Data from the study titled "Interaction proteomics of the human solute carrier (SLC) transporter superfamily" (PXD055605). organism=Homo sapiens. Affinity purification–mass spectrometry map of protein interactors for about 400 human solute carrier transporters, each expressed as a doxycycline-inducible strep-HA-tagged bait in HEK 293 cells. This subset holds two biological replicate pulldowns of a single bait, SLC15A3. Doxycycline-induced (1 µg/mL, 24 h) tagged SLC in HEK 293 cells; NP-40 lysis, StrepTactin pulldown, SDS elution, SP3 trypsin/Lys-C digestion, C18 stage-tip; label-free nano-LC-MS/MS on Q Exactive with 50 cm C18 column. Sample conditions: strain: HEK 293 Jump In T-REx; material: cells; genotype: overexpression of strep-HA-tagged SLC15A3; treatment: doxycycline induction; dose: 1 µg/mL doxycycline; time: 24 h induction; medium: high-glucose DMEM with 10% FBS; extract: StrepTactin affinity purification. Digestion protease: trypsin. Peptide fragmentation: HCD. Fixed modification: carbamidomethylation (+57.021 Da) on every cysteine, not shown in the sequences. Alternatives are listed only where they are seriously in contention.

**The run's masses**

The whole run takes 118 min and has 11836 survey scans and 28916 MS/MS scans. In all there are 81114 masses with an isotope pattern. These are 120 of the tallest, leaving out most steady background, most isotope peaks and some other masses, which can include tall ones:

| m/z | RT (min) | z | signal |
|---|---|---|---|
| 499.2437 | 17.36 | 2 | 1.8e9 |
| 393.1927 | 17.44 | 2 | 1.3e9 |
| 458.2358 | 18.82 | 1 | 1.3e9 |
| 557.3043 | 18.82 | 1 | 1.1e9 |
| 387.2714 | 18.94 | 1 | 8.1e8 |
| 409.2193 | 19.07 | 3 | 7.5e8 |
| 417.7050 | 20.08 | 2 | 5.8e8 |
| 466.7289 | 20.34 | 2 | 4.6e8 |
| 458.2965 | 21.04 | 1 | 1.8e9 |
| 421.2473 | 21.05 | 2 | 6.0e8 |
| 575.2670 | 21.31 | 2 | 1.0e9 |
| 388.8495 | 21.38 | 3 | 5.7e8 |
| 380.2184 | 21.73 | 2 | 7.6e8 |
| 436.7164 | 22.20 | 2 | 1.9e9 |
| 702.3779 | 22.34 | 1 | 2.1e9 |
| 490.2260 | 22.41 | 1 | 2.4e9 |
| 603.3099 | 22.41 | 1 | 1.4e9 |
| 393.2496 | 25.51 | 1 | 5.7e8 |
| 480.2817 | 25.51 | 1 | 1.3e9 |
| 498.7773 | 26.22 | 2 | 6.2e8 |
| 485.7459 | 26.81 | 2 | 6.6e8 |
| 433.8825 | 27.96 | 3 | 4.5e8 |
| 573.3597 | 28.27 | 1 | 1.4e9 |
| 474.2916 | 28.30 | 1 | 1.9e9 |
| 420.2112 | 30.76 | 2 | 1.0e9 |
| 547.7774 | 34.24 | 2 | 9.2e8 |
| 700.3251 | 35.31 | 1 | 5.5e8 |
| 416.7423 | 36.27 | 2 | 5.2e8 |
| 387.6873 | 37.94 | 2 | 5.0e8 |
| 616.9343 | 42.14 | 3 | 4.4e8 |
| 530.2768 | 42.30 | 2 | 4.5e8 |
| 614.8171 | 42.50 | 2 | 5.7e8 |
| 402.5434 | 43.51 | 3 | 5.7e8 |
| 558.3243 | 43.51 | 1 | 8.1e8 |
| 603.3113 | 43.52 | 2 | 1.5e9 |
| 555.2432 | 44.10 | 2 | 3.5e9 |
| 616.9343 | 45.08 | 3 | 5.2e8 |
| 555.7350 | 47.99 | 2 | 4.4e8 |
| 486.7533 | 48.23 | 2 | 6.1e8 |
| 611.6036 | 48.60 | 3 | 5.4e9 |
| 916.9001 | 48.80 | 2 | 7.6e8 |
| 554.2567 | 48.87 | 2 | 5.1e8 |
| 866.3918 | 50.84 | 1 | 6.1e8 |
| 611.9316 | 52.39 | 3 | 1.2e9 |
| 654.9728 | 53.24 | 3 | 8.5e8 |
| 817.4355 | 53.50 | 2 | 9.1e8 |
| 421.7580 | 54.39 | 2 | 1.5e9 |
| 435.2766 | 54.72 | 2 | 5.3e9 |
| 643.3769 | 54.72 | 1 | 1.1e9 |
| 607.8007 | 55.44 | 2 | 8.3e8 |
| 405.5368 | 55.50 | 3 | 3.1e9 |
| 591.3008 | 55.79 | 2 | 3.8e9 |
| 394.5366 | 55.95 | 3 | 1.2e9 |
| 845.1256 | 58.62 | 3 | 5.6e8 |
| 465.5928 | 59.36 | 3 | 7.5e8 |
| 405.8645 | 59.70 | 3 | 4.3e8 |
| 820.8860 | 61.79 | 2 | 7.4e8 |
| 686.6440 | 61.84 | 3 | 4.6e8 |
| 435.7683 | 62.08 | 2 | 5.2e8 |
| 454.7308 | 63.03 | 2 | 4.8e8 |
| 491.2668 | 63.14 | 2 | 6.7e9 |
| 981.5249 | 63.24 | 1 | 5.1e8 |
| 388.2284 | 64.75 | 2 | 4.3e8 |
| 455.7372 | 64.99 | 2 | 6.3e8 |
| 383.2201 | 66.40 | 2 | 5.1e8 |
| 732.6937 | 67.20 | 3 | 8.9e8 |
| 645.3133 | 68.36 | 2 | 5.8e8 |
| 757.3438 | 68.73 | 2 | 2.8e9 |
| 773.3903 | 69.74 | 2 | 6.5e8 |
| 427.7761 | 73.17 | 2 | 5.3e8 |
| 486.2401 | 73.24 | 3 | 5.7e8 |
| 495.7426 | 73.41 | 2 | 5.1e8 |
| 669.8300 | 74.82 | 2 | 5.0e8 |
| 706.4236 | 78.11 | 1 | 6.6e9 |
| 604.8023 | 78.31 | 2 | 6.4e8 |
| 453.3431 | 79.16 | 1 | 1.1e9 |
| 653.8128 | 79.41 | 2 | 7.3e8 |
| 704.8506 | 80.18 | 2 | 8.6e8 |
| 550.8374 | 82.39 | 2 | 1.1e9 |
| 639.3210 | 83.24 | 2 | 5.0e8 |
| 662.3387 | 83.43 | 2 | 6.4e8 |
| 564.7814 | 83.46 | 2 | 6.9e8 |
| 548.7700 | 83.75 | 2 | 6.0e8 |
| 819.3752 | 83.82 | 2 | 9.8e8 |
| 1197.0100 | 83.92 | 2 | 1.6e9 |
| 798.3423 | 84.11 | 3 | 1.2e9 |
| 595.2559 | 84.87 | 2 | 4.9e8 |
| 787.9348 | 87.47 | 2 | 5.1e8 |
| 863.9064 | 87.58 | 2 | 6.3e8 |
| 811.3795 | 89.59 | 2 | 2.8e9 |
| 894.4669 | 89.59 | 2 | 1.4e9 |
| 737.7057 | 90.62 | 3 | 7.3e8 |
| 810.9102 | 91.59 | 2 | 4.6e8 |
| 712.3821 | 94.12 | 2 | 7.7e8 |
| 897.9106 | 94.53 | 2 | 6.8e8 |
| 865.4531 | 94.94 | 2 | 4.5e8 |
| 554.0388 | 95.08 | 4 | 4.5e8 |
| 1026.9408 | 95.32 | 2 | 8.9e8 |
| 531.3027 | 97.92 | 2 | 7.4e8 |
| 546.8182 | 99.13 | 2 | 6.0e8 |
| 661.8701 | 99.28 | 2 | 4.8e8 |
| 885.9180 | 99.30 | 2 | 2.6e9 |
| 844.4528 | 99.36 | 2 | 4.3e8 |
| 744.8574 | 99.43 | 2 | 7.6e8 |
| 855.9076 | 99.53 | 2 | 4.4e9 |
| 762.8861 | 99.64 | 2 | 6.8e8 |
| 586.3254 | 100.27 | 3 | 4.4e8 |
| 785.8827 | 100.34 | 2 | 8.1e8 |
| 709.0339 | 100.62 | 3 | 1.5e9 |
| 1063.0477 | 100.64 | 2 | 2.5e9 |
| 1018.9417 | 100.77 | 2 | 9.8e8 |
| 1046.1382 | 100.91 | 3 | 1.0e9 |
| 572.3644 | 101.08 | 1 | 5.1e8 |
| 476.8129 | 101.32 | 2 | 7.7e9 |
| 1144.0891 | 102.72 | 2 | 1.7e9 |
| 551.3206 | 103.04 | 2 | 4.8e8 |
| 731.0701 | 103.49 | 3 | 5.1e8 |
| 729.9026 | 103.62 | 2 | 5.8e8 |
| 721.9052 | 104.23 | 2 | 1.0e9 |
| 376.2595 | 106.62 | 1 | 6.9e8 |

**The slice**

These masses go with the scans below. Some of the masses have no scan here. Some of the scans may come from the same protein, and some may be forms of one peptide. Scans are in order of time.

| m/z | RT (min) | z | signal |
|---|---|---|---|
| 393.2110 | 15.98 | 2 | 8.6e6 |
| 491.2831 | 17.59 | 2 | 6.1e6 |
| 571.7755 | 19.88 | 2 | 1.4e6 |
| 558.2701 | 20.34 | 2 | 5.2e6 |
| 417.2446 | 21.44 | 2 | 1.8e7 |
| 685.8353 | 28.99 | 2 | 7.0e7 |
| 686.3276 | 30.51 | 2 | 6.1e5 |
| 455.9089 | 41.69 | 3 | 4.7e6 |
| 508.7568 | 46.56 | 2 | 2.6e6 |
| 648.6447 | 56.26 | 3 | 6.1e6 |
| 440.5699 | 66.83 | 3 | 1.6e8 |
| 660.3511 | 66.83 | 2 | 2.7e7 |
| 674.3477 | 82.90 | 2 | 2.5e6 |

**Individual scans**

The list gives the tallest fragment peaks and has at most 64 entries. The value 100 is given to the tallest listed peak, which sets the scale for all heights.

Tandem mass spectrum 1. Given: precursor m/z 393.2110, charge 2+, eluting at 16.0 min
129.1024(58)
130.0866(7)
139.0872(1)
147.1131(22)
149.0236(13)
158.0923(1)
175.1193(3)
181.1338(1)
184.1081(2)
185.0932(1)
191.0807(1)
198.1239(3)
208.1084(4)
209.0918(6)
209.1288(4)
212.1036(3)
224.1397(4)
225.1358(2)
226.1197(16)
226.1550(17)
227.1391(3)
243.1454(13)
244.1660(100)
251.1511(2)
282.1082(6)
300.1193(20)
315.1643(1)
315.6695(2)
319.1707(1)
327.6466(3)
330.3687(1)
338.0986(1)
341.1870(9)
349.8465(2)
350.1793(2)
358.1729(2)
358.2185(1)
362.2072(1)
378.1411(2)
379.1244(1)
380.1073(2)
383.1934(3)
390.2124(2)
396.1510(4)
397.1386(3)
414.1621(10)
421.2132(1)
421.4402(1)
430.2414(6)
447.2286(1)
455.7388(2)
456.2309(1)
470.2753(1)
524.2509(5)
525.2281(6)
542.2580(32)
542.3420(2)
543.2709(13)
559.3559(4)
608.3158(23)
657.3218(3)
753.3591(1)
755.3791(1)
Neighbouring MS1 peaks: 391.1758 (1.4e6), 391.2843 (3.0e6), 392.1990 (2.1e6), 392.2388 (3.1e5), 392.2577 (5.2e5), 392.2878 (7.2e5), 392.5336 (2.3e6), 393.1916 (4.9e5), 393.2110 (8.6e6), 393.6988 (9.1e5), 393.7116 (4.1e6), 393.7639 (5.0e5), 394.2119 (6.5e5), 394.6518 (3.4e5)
Fragment matches:
147.1131,y1 +K
244.1660,y2 +P
657.3218,y6
243.1454,b2 +KN
542.2580,b5 +PSD
129.1024,y1-H2O
130.0866,y1-NH3
226.1550,y2-H2O
227.1391,y2-NH3
225.1358,b2-H2O
226.1197,b2-NH3
524.2509,b5-H2O
525.2281,b5-NH3
184.1081,int. NP-CO
185.0932,int. PS
212.1036,int. NP
282.1082,int. PSD-H2O
300.1193,int. PSD
414.1621,int. NPSD
Proposed peptide: KNPSDPK
Probability correct: 0.98
Runners-up: -
From: Delta(14)-sterol reductase LBR (LBR, Q14739)

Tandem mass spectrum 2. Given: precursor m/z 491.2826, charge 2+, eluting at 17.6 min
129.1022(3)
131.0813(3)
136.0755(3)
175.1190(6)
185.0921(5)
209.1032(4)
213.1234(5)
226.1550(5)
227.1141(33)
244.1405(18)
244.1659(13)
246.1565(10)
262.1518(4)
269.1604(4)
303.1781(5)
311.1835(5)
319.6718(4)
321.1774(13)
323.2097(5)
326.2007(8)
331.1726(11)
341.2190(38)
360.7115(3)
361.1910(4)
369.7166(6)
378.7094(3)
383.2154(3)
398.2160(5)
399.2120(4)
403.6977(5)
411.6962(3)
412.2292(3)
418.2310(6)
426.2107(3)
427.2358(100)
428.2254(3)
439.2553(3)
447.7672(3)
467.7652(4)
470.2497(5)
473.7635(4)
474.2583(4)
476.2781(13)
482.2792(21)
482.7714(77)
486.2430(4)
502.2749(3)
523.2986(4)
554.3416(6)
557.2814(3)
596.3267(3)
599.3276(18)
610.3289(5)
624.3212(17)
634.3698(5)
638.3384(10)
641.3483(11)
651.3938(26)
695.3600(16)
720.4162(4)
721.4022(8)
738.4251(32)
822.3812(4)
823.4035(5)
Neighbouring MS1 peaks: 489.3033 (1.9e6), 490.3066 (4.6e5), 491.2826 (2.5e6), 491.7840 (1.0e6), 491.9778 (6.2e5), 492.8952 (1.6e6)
Fragment matches:
244.1659,y2 +PK
341.2190,y3 +P
554.3416,y5 +GR
651.3938,y6 +P
326.2007,y6++
738.4251,y7 +S
369.7166,y7++
447.7672,y8++ +R
244.1405,b2 +SR
331.1726,b3 +S
428.2254,b4 +P
641.3483,b6 +GR
321.1774,b6++
418.2310,b8++ +PP
129.1022,y1-H2O
226.1550,y2-H2O
323.2097,y3-H2O
269.1604,y5-NH3++
634.3698,y6-NH3
720.4162,y7-H2O
721.4022,y7-NH3
360.7115,y7-H2O++
439.2553,y8-NH3++
227.1141,b2-NH3
624.3212,b6-NH3
361.1910,b7-NH3++
303.1781,a3
482.2792,precursor-H2O++
482.7714,precursor-NH3++
185.0921,int. SP
311.1835,int. PGR
398.2160,int. RSPG
Proposed peptide: SRSPGRPPK
Probability correct: 0.99
Runners-up: -
From: Delta(14)-sterol reductase LBR (LBR, Q14739)

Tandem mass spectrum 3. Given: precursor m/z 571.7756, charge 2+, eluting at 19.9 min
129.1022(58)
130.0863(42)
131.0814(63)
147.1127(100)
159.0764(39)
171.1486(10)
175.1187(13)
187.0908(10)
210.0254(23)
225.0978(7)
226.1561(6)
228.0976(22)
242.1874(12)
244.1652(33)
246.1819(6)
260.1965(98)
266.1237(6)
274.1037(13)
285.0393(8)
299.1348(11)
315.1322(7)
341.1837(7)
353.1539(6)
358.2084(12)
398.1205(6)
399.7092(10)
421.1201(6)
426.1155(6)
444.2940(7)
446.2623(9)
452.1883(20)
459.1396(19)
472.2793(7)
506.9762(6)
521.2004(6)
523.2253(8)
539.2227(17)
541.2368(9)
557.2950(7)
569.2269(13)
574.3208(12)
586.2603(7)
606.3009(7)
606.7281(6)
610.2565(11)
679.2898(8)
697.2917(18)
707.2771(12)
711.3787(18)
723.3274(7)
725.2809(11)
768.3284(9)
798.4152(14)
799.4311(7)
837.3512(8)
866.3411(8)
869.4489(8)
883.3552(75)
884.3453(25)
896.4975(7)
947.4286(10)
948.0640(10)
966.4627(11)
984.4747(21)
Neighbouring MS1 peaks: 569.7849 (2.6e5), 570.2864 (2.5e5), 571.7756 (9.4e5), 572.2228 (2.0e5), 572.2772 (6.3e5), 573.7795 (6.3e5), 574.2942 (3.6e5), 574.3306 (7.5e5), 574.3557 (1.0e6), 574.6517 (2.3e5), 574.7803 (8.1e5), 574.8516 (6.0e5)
Fragment matches:
147.1127,y1 +K
260.1965,y2 +I
446.2623,y4 +AD
574.3208,y5 +Q
711.3787,y6 +H
798.4152,y7 +S
399.7092,y7++
869.4489,y8 +A
984.4747,y9 +S(fo)
159.0764,b2 +SA
274.1037,b3 +S(fo)
569.2269,b6 +ASH
697.2917,b7 +Q
768.3284,b8 +A
883.3552,b9 +D
129.1022,y1-H2O
130.0863,y1-NH3
242.1874,y2-H2O
557.2950,y5-NH3
966.4627,y9-H2O
131.0814,a2
541.2368,a6
225.0978,int. SH
266.1237,int. HQ
315.1322,int. QAD
452.1883,int. HQAD
Proposed peptide: SAS(fo)ASHQADIK
Probability correct: 0.90
Runners-up: -
From: Delta(14)-sterol reductase LBR (LBR, Q14739)

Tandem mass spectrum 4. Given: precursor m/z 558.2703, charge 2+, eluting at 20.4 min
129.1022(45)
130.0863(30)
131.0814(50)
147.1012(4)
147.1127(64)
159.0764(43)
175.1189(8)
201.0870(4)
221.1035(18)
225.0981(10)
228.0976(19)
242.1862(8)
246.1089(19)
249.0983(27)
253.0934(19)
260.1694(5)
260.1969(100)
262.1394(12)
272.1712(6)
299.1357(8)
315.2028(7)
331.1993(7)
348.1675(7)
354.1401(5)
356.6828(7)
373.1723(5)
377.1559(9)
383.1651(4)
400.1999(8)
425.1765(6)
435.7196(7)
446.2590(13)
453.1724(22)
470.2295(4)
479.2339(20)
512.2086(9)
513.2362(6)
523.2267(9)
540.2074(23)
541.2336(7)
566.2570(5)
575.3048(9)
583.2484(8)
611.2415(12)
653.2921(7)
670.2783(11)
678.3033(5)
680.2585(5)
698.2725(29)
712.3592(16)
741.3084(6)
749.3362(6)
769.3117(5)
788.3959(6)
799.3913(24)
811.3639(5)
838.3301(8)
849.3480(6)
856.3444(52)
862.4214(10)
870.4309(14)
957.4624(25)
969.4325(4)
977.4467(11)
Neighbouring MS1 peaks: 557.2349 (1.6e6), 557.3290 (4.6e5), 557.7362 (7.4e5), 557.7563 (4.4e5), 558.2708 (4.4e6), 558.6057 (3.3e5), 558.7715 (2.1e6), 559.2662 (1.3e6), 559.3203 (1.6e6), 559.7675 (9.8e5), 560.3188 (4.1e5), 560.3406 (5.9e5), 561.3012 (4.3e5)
Compared with scan 3, this peptide measures about 27.01 Da lighter. The peaks in common include that scan's b2, y1, y2 and y4. Moved by the same mass: that scan's b7 to 670.2783, b8 to 741.3084, b9 to 856.3444, y9 to 957.4624.
Fragment matches:
147.1127,y1 +K
260.1969,y2 +I
446.2590,y4 +AD
575.3048,y5 +Q(deam)
712.3592,y6 +H
356.6828,y6++
799.3913,y7 +S
400.1999,y7++
870.4309,y8 +A
435.7196,y8++
957.4624,y9 +S
479.2339,y9++
159.0764,b2 +SA
246.1089,b3 +S
541.2336,b6 +ASH
670.2783,b7 +Q(deam)
741.3084,b8 +A
856.3444,b9 +D
969.4325,b10 +I
129.1022,y1-H2O
130.0863,y1-NH3
242.1862,y2-H2O
348.1675,y6-NH3++
470.2295,y9-H2O++
228.0976,b3-H2O
299.1357,b4-H2O
523.2267,b6-H2O
838.3301,b9-H2O
131.0814,a2
201.0870,int. Q(deam)A
225.0981,int. SH
354.1401,int. SHQ(deam)
383.1651,int. SASH
425.1765,int. ASHQ(deam)
453.1724,int. HQ(deam)AD
Proposed peptide: SASASHQ(deam)ADIK
Probability correct: 0.99
Runners-up: -
From: Delta(14)-sterol reductase LBR (LBR, Q14739)

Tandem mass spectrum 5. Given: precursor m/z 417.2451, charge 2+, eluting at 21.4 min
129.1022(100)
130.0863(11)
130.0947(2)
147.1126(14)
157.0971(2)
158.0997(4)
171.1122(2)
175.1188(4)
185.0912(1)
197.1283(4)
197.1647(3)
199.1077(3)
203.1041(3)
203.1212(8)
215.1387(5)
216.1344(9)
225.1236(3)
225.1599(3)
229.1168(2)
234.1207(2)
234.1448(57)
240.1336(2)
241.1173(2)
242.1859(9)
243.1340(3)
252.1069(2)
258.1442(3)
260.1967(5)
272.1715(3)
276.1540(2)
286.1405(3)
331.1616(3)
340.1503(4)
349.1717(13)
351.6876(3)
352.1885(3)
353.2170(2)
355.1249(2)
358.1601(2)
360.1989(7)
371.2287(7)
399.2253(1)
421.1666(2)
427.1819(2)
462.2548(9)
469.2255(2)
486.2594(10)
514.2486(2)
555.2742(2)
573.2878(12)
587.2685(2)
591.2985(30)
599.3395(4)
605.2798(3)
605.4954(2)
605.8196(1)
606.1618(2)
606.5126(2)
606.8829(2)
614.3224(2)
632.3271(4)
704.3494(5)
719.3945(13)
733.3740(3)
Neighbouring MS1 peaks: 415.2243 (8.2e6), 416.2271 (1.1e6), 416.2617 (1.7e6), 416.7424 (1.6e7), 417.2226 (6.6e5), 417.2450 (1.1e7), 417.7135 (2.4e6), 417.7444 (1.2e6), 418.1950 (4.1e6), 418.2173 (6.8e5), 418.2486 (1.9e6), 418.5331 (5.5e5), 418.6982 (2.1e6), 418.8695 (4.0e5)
Fragment matches:
147.1126,y1 +K
234.1448,y2 +S
349.1717,y3 +D
462.2548,y4 +I
591.2985,y5 +E
719.3945,y6 +K
360.1989,y6++
242.1859,b2 +LK
371.2287,b3 +E
599.3395,b5 +ID
129.1022,y1-H2O
130.0863,y1-NH3
216.1344,y2-H2O
331.1616,y3-H2O
573.2878,y5-H2O
351.6876,y6-NH3++
225.1599,b2-NH3
353.2170,b3-H2O
215.1387,int. EI-CO
225.1236,int. EI-H2O
229.1168,int. ID
240.1336,int. KE-H2O
243.1340,int. EI
258.1442,int. KE
340.1503,int. EID-H2O
358.1601,int. EID
486.2594,int. KEID
352.1885,y6-NH3++ M+1
Proposed peptide: LKEIDSK as its M+1 isotope
Probability correct: 0.99
Runners-up: -
From: Delta(14)-sterol reductase LBR (LBR, Q14739)

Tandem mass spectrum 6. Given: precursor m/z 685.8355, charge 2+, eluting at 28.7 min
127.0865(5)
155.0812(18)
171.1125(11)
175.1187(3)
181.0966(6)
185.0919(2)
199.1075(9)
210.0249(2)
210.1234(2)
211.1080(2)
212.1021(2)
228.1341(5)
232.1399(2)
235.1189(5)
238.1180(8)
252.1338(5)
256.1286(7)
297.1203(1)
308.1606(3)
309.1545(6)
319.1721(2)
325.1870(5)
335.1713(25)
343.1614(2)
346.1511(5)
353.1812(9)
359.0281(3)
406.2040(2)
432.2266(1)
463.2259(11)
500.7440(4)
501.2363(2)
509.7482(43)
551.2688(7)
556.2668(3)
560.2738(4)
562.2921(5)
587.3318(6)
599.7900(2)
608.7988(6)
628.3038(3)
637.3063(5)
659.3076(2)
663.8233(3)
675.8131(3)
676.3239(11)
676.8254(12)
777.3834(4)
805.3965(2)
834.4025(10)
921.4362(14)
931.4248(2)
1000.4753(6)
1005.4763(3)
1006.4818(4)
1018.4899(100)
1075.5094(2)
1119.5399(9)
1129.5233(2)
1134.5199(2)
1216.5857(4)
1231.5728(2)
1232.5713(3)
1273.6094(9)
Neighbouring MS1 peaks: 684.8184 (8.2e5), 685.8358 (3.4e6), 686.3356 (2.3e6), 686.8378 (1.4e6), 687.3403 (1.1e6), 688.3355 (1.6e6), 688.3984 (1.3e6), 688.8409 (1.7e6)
Fragment matches:
175.1187,y1 +R
232.1399,y2 +G
319.1721,y3 +S
406.2040,y4 +S
463.2259,y5 +G
562.2921,y6 +V
777.3834,y8 +TN
834.4025,y9 +G
921.4362,y10 +S
1018.4899,y11 +P
509.7482,y11++
1119.5399,y12 +T
560.2738,y12++
1216.5857,y13 +P
608.7988,y13++
1273.6094,y14 +G
637.3063,y14++
155.0812,b2 +PG
252.1338,b3 +P
353.1812,b4 +T
659.3076,y7-NH3
1000.4753,y11-H2O
500.7440,y11-H2O++
501.2363,y11-NH3++
551.2688,y12-H2O++
599.7900,y13-H2O++
628.3038,y14-H2O++
335.1713,b4-H2O
432.2266,b5-H2O
127.0865,a2
325.1870,a4
676.8254,precursor-H2O++
171.1125,int. PT-CO
181.0966,int. PT-H2O
185.0919,int. PS
199.1075,int. PT
238.1180,int. GPT-H2O
256.1286,int. GPT
343.1614,int. TPSG
Proposed peptide: PGPTPSGTNVGSSGR
Probability correct: 0.99
Runners-up: -
From: Protein transport protein Sec61 subunit beta (SEC61B, P60468)
Apparently also in the isolation window: HPEAEMAQNSVR, 2+, precursor 684.82. Ions: b2 235.1189, y7 805.3965, y9 1005.4763, y10 1134.5199, y11 1231.5728

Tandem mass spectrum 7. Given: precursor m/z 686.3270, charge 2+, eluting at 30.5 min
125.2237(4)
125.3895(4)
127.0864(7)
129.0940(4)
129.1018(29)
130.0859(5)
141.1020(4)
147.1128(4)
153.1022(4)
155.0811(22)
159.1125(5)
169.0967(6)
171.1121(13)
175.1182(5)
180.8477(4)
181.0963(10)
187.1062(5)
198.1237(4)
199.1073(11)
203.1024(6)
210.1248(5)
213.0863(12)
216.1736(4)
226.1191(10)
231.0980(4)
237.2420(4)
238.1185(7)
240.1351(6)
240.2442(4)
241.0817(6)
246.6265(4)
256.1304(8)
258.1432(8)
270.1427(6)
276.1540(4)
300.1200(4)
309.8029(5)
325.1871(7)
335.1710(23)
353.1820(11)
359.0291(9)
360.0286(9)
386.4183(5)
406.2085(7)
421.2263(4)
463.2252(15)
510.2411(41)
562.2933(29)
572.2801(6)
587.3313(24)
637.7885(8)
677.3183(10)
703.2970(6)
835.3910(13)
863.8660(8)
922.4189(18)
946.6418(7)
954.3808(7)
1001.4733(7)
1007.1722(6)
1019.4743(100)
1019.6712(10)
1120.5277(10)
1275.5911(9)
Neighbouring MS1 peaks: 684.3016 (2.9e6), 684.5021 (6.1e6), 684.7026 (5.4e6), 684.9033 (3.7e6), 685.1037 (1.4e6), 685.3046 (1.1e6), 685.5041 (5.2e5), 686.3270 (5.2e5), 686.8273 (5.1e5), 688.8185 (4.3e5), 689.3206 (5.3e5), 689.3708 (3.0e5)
Compared with scan 6, the neutral mass is about 0.98 Da heavier. Shared peaks include that scan's b2, b4, y1, y4, y5 and y6. Moved by the same mass, divided by the ion's charge: scan 6's y9 to 835.3910, y10 to 922.4189, y11 to 1019.4743, y11++ to 510.2411, y12 to 1120.5277.
Fragment matches:
175.1182,y1 +R
406.2085,y4 +SSG
463.2252,y5 +G
562.2933,y6 +V
677.3183,y7 +N(deam)
835.3910,y9 +GT
922.4189,y10 +S
1019.4743,y11 +P
510.2411,y11++
1120.5277,y12 +T
155.0811,b2 +PG
353.1820,b4 +PT
1001.4733,y11-H2O
335.1710,b4-H2O
127.0864,a2
325.1871,a4
171.1121,int. PT-CO
181.0963,int. PT-H2O
199.1073,int. PT
238.1185,int. GPT-H2O
256.1304,int. GPT
Proposed peptide: PGPTPSGTN(deam)VGSSGR
Probability correct: 0.99
Runners-up: -
From: Protein transport protein Sec61 subunit beta (SEC61B, P60468)

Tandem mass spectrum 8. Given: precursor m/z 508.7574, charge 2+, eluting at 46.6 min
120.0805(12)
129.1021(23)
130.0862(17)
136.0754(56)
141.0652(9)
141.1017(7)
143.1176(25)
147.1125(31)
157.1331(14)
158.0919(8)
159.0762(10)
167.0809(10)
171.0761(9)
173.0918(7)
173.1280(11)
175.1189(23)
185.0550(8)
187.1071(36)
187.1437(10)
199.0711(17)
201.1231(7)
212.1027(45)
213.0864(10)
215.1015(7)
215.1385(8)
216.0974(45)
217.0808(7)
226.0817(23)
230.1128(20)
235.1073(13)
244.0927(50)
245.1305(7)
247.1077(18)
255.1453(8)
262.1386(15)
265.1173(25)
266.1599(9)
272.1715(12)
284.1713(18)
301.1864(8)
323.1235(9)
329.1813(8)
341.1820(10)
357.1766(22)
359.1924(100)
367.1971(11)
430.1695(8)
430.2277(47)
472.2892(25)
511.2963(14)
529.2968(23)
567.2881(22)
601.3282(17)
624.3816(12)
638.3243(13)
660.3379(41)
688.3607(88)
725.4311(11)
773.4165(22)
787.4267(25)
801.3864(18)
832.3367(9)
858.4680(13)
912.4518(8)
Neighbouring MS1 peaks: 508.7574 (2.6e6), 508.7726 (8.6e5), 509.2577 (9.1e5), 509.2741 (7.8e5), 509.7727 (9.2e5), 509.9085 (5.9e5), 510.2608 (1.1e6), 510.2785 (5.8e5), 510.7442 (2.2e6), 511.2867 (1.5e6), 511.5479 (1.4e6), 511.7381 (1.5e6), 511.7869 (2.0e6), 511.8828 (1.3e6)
Fragment matches:
147.1125,y1 +K
262.1386,y2 +D
359.1924,y3 +P
430.2277,y4 +A
529.2968,y5 +V
660.3379,y6 +M
773.4165,y7 +I
244.0927,b2 +NE
357.1766,b3 +I
129.1021,y1-H2O
130.0862,y1-NH3
341.1820,y3-H2O
226.0817,b2-H2O
216.0974,a2
329.1813,a3
Proposed peptide: NEIMVAPDK
Probability correct: 0.99
Runners-up: -
From: Dynein light chain roadblock-type 1 (DYNLRB1, Q9NP97)

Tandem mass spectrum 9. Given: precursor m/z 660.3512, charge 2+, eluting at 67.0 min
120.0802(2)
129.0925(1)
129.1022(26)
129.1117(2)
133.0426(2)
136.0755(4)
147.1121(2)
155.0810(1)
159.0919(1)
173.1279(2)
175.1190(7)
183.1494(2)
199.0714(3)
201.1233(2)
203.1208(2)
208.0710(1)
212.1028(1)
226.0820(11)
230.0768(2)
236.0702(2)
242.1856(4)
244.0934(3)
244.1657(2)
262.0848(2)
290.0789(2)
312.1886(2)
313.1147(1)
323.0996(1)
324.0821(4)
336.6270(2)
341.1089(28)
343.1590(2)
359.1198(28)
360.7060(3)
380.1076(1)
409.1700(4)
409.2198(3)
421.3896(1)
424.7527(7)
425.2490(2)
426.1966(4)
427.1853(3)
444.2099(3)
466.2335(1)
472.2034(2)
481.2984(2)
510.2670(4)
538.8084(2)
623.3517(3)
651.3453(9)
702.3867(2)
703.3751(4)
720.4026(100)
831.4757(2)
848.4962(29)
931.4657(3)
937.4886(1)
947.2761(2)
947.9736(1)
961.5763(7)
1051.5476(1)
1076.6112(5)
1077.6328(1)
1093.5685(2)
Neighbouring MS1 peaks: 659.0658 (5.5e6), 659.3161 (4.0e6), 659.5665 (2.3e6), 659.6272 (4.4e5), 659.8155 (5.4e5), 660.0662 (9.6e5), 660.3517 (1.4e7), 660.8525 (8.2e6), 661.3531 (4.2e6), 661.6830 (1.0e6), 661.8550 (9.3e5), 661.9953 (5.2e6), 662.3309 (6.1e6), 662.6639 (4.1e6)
Fragment matches:
175.1190,y1 +R
409.2198,y3 +SF
510.2670,y4 +T
623.3517,y5 +L
720.4026,y6 +P
360.7060,y6++
848.4962,y7 +K
424.7527,y7++
961.5763,y8 +I
481.2984,y8++
1076.6112,y9 +D
538.8084,y9++
244.0934,b2 +EN
359.1198,b3 +D
472.2034,b4 +I
702.3867,y6-H2O
703.3751,y6-NH3
831.4757,y7-NH3
226.0820,b2-H2O
341.1089,b3-H2O
444.2099,a4
651.3453,precursor-H2O++
230.0768,int. ND
242.1856,int. IK
343.1590,int. NDI
120.0802,F immonium
Proposed peptide: ENDIKPLTSFR
Probability correct: 0.99
Runners-up: -
From: Delta(14)-sterol reductase LBR (LBR, Q14739)

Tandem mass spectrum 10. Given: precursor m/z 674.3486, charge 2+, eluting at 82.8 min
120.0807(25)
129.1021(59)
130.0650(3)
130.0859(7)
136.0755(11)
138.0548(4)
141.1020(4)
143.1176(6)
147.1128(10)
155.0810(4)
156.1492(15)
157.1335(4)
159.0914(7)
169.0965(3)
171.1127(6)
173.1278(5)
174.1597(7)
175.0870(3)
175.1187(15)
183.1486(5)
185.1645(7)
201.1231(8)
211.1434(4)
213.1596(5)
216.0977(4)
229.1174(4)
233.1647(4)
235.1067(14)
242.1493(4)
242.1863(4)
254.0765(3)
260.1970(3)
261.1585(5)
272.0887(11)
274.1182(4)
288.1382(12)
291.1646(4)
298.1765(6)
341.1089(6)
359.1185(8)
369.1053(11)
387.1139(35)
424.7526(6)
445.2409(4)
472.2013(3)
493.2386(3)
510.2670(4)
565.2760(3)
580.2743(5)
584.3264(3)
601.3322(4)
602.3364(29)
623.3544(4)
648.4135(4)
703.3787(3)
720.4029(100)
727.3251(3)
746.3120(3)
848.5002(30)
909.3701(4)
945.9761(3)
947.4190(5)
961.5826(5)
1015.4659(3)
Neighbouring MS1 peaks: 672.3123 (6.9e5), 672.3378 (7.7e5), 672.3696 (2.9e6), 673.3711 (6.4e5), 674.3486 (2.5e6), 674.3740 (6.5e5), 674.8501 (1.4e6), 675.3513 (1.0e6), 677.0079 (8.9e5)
Against scan 9, the neutral mass is about 27.99 Da heavier. Recurring here: scan 9's y1, y4, y5, y6, y7, y7++ and y8. Shifted by that mass: that scan's b2 to 272.0887, b3 to 387.1139.
Fragment matches:
175.1187,y1 +R
510.2670,y4 +TSF
623.3544,y5 +L
720.4029,y6 +P
848.5002,y7 +K
424.7526,y7++
961.5826,y8 +I
272.0887,b2 +(fo)-EN
387.1139,b3 +D
493.2386,y4-NH3
703.3787,y6-NH3
254.0765,b2-H2O
369.1053,b3-H2O
359.1185,a3
183.1486,int. PL-CO
201.1231,int. DI-CO
211.1434,int. PL
229.1174,int. DI
235.1067,int. SF
242.1863,int. IK
120.0807,F immonium
Proposed peptide: (fo)-ENDIKPLTSFR
Probability correct: 0.85
Runners-up: -
From: Delta(14)-sterol reductase LBR (LBR, Q14739)

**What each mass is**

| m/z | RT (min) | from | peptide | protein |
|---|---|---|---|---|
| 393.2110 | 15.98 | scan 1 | KNPSDPK | LBR |
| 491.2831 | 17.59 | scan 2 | SRSPGRPPK | LBR |
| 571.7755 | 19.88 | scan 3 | SAS(fo)ASHQADIK | LBR |
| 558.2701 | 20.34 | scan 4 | SASASHQ(deam)ADIK | LBR |
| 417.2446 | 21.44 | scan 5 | LKEIDSK as its M+1 isotope | LBR |
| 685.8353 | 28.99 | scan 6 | PGPTPSGTNVGSSGR | SEC61B |
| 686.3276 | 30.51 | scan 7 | PGPTPSGTN(deam)VGSSGR | SEC61B |
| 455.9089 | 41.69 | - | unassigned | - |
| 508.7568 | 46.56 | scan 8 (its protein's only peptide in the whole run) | NEIMVAPDK | DYNLRB1 (rests on one peptide) |
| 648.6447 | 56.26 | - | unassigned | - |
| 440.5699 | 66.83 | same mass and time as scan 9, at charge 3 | ENDIKPLTSFR | LBR |
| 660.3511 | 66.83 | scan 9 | ENDIKPLTSFR | LBR |
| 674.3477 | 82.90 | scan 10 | (fo)-ENDIKPLTSFR | LBR |

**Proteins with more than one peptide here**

- Scans 1, 2, 3, 4, 5, 9 and 10: 5 peptides of Delta(14)-sterol reductase LBR (LBR, Q14739). These scans cover residues 51-61, 84-92, 97-107, 177-183 and 513-519 of its 615 residues.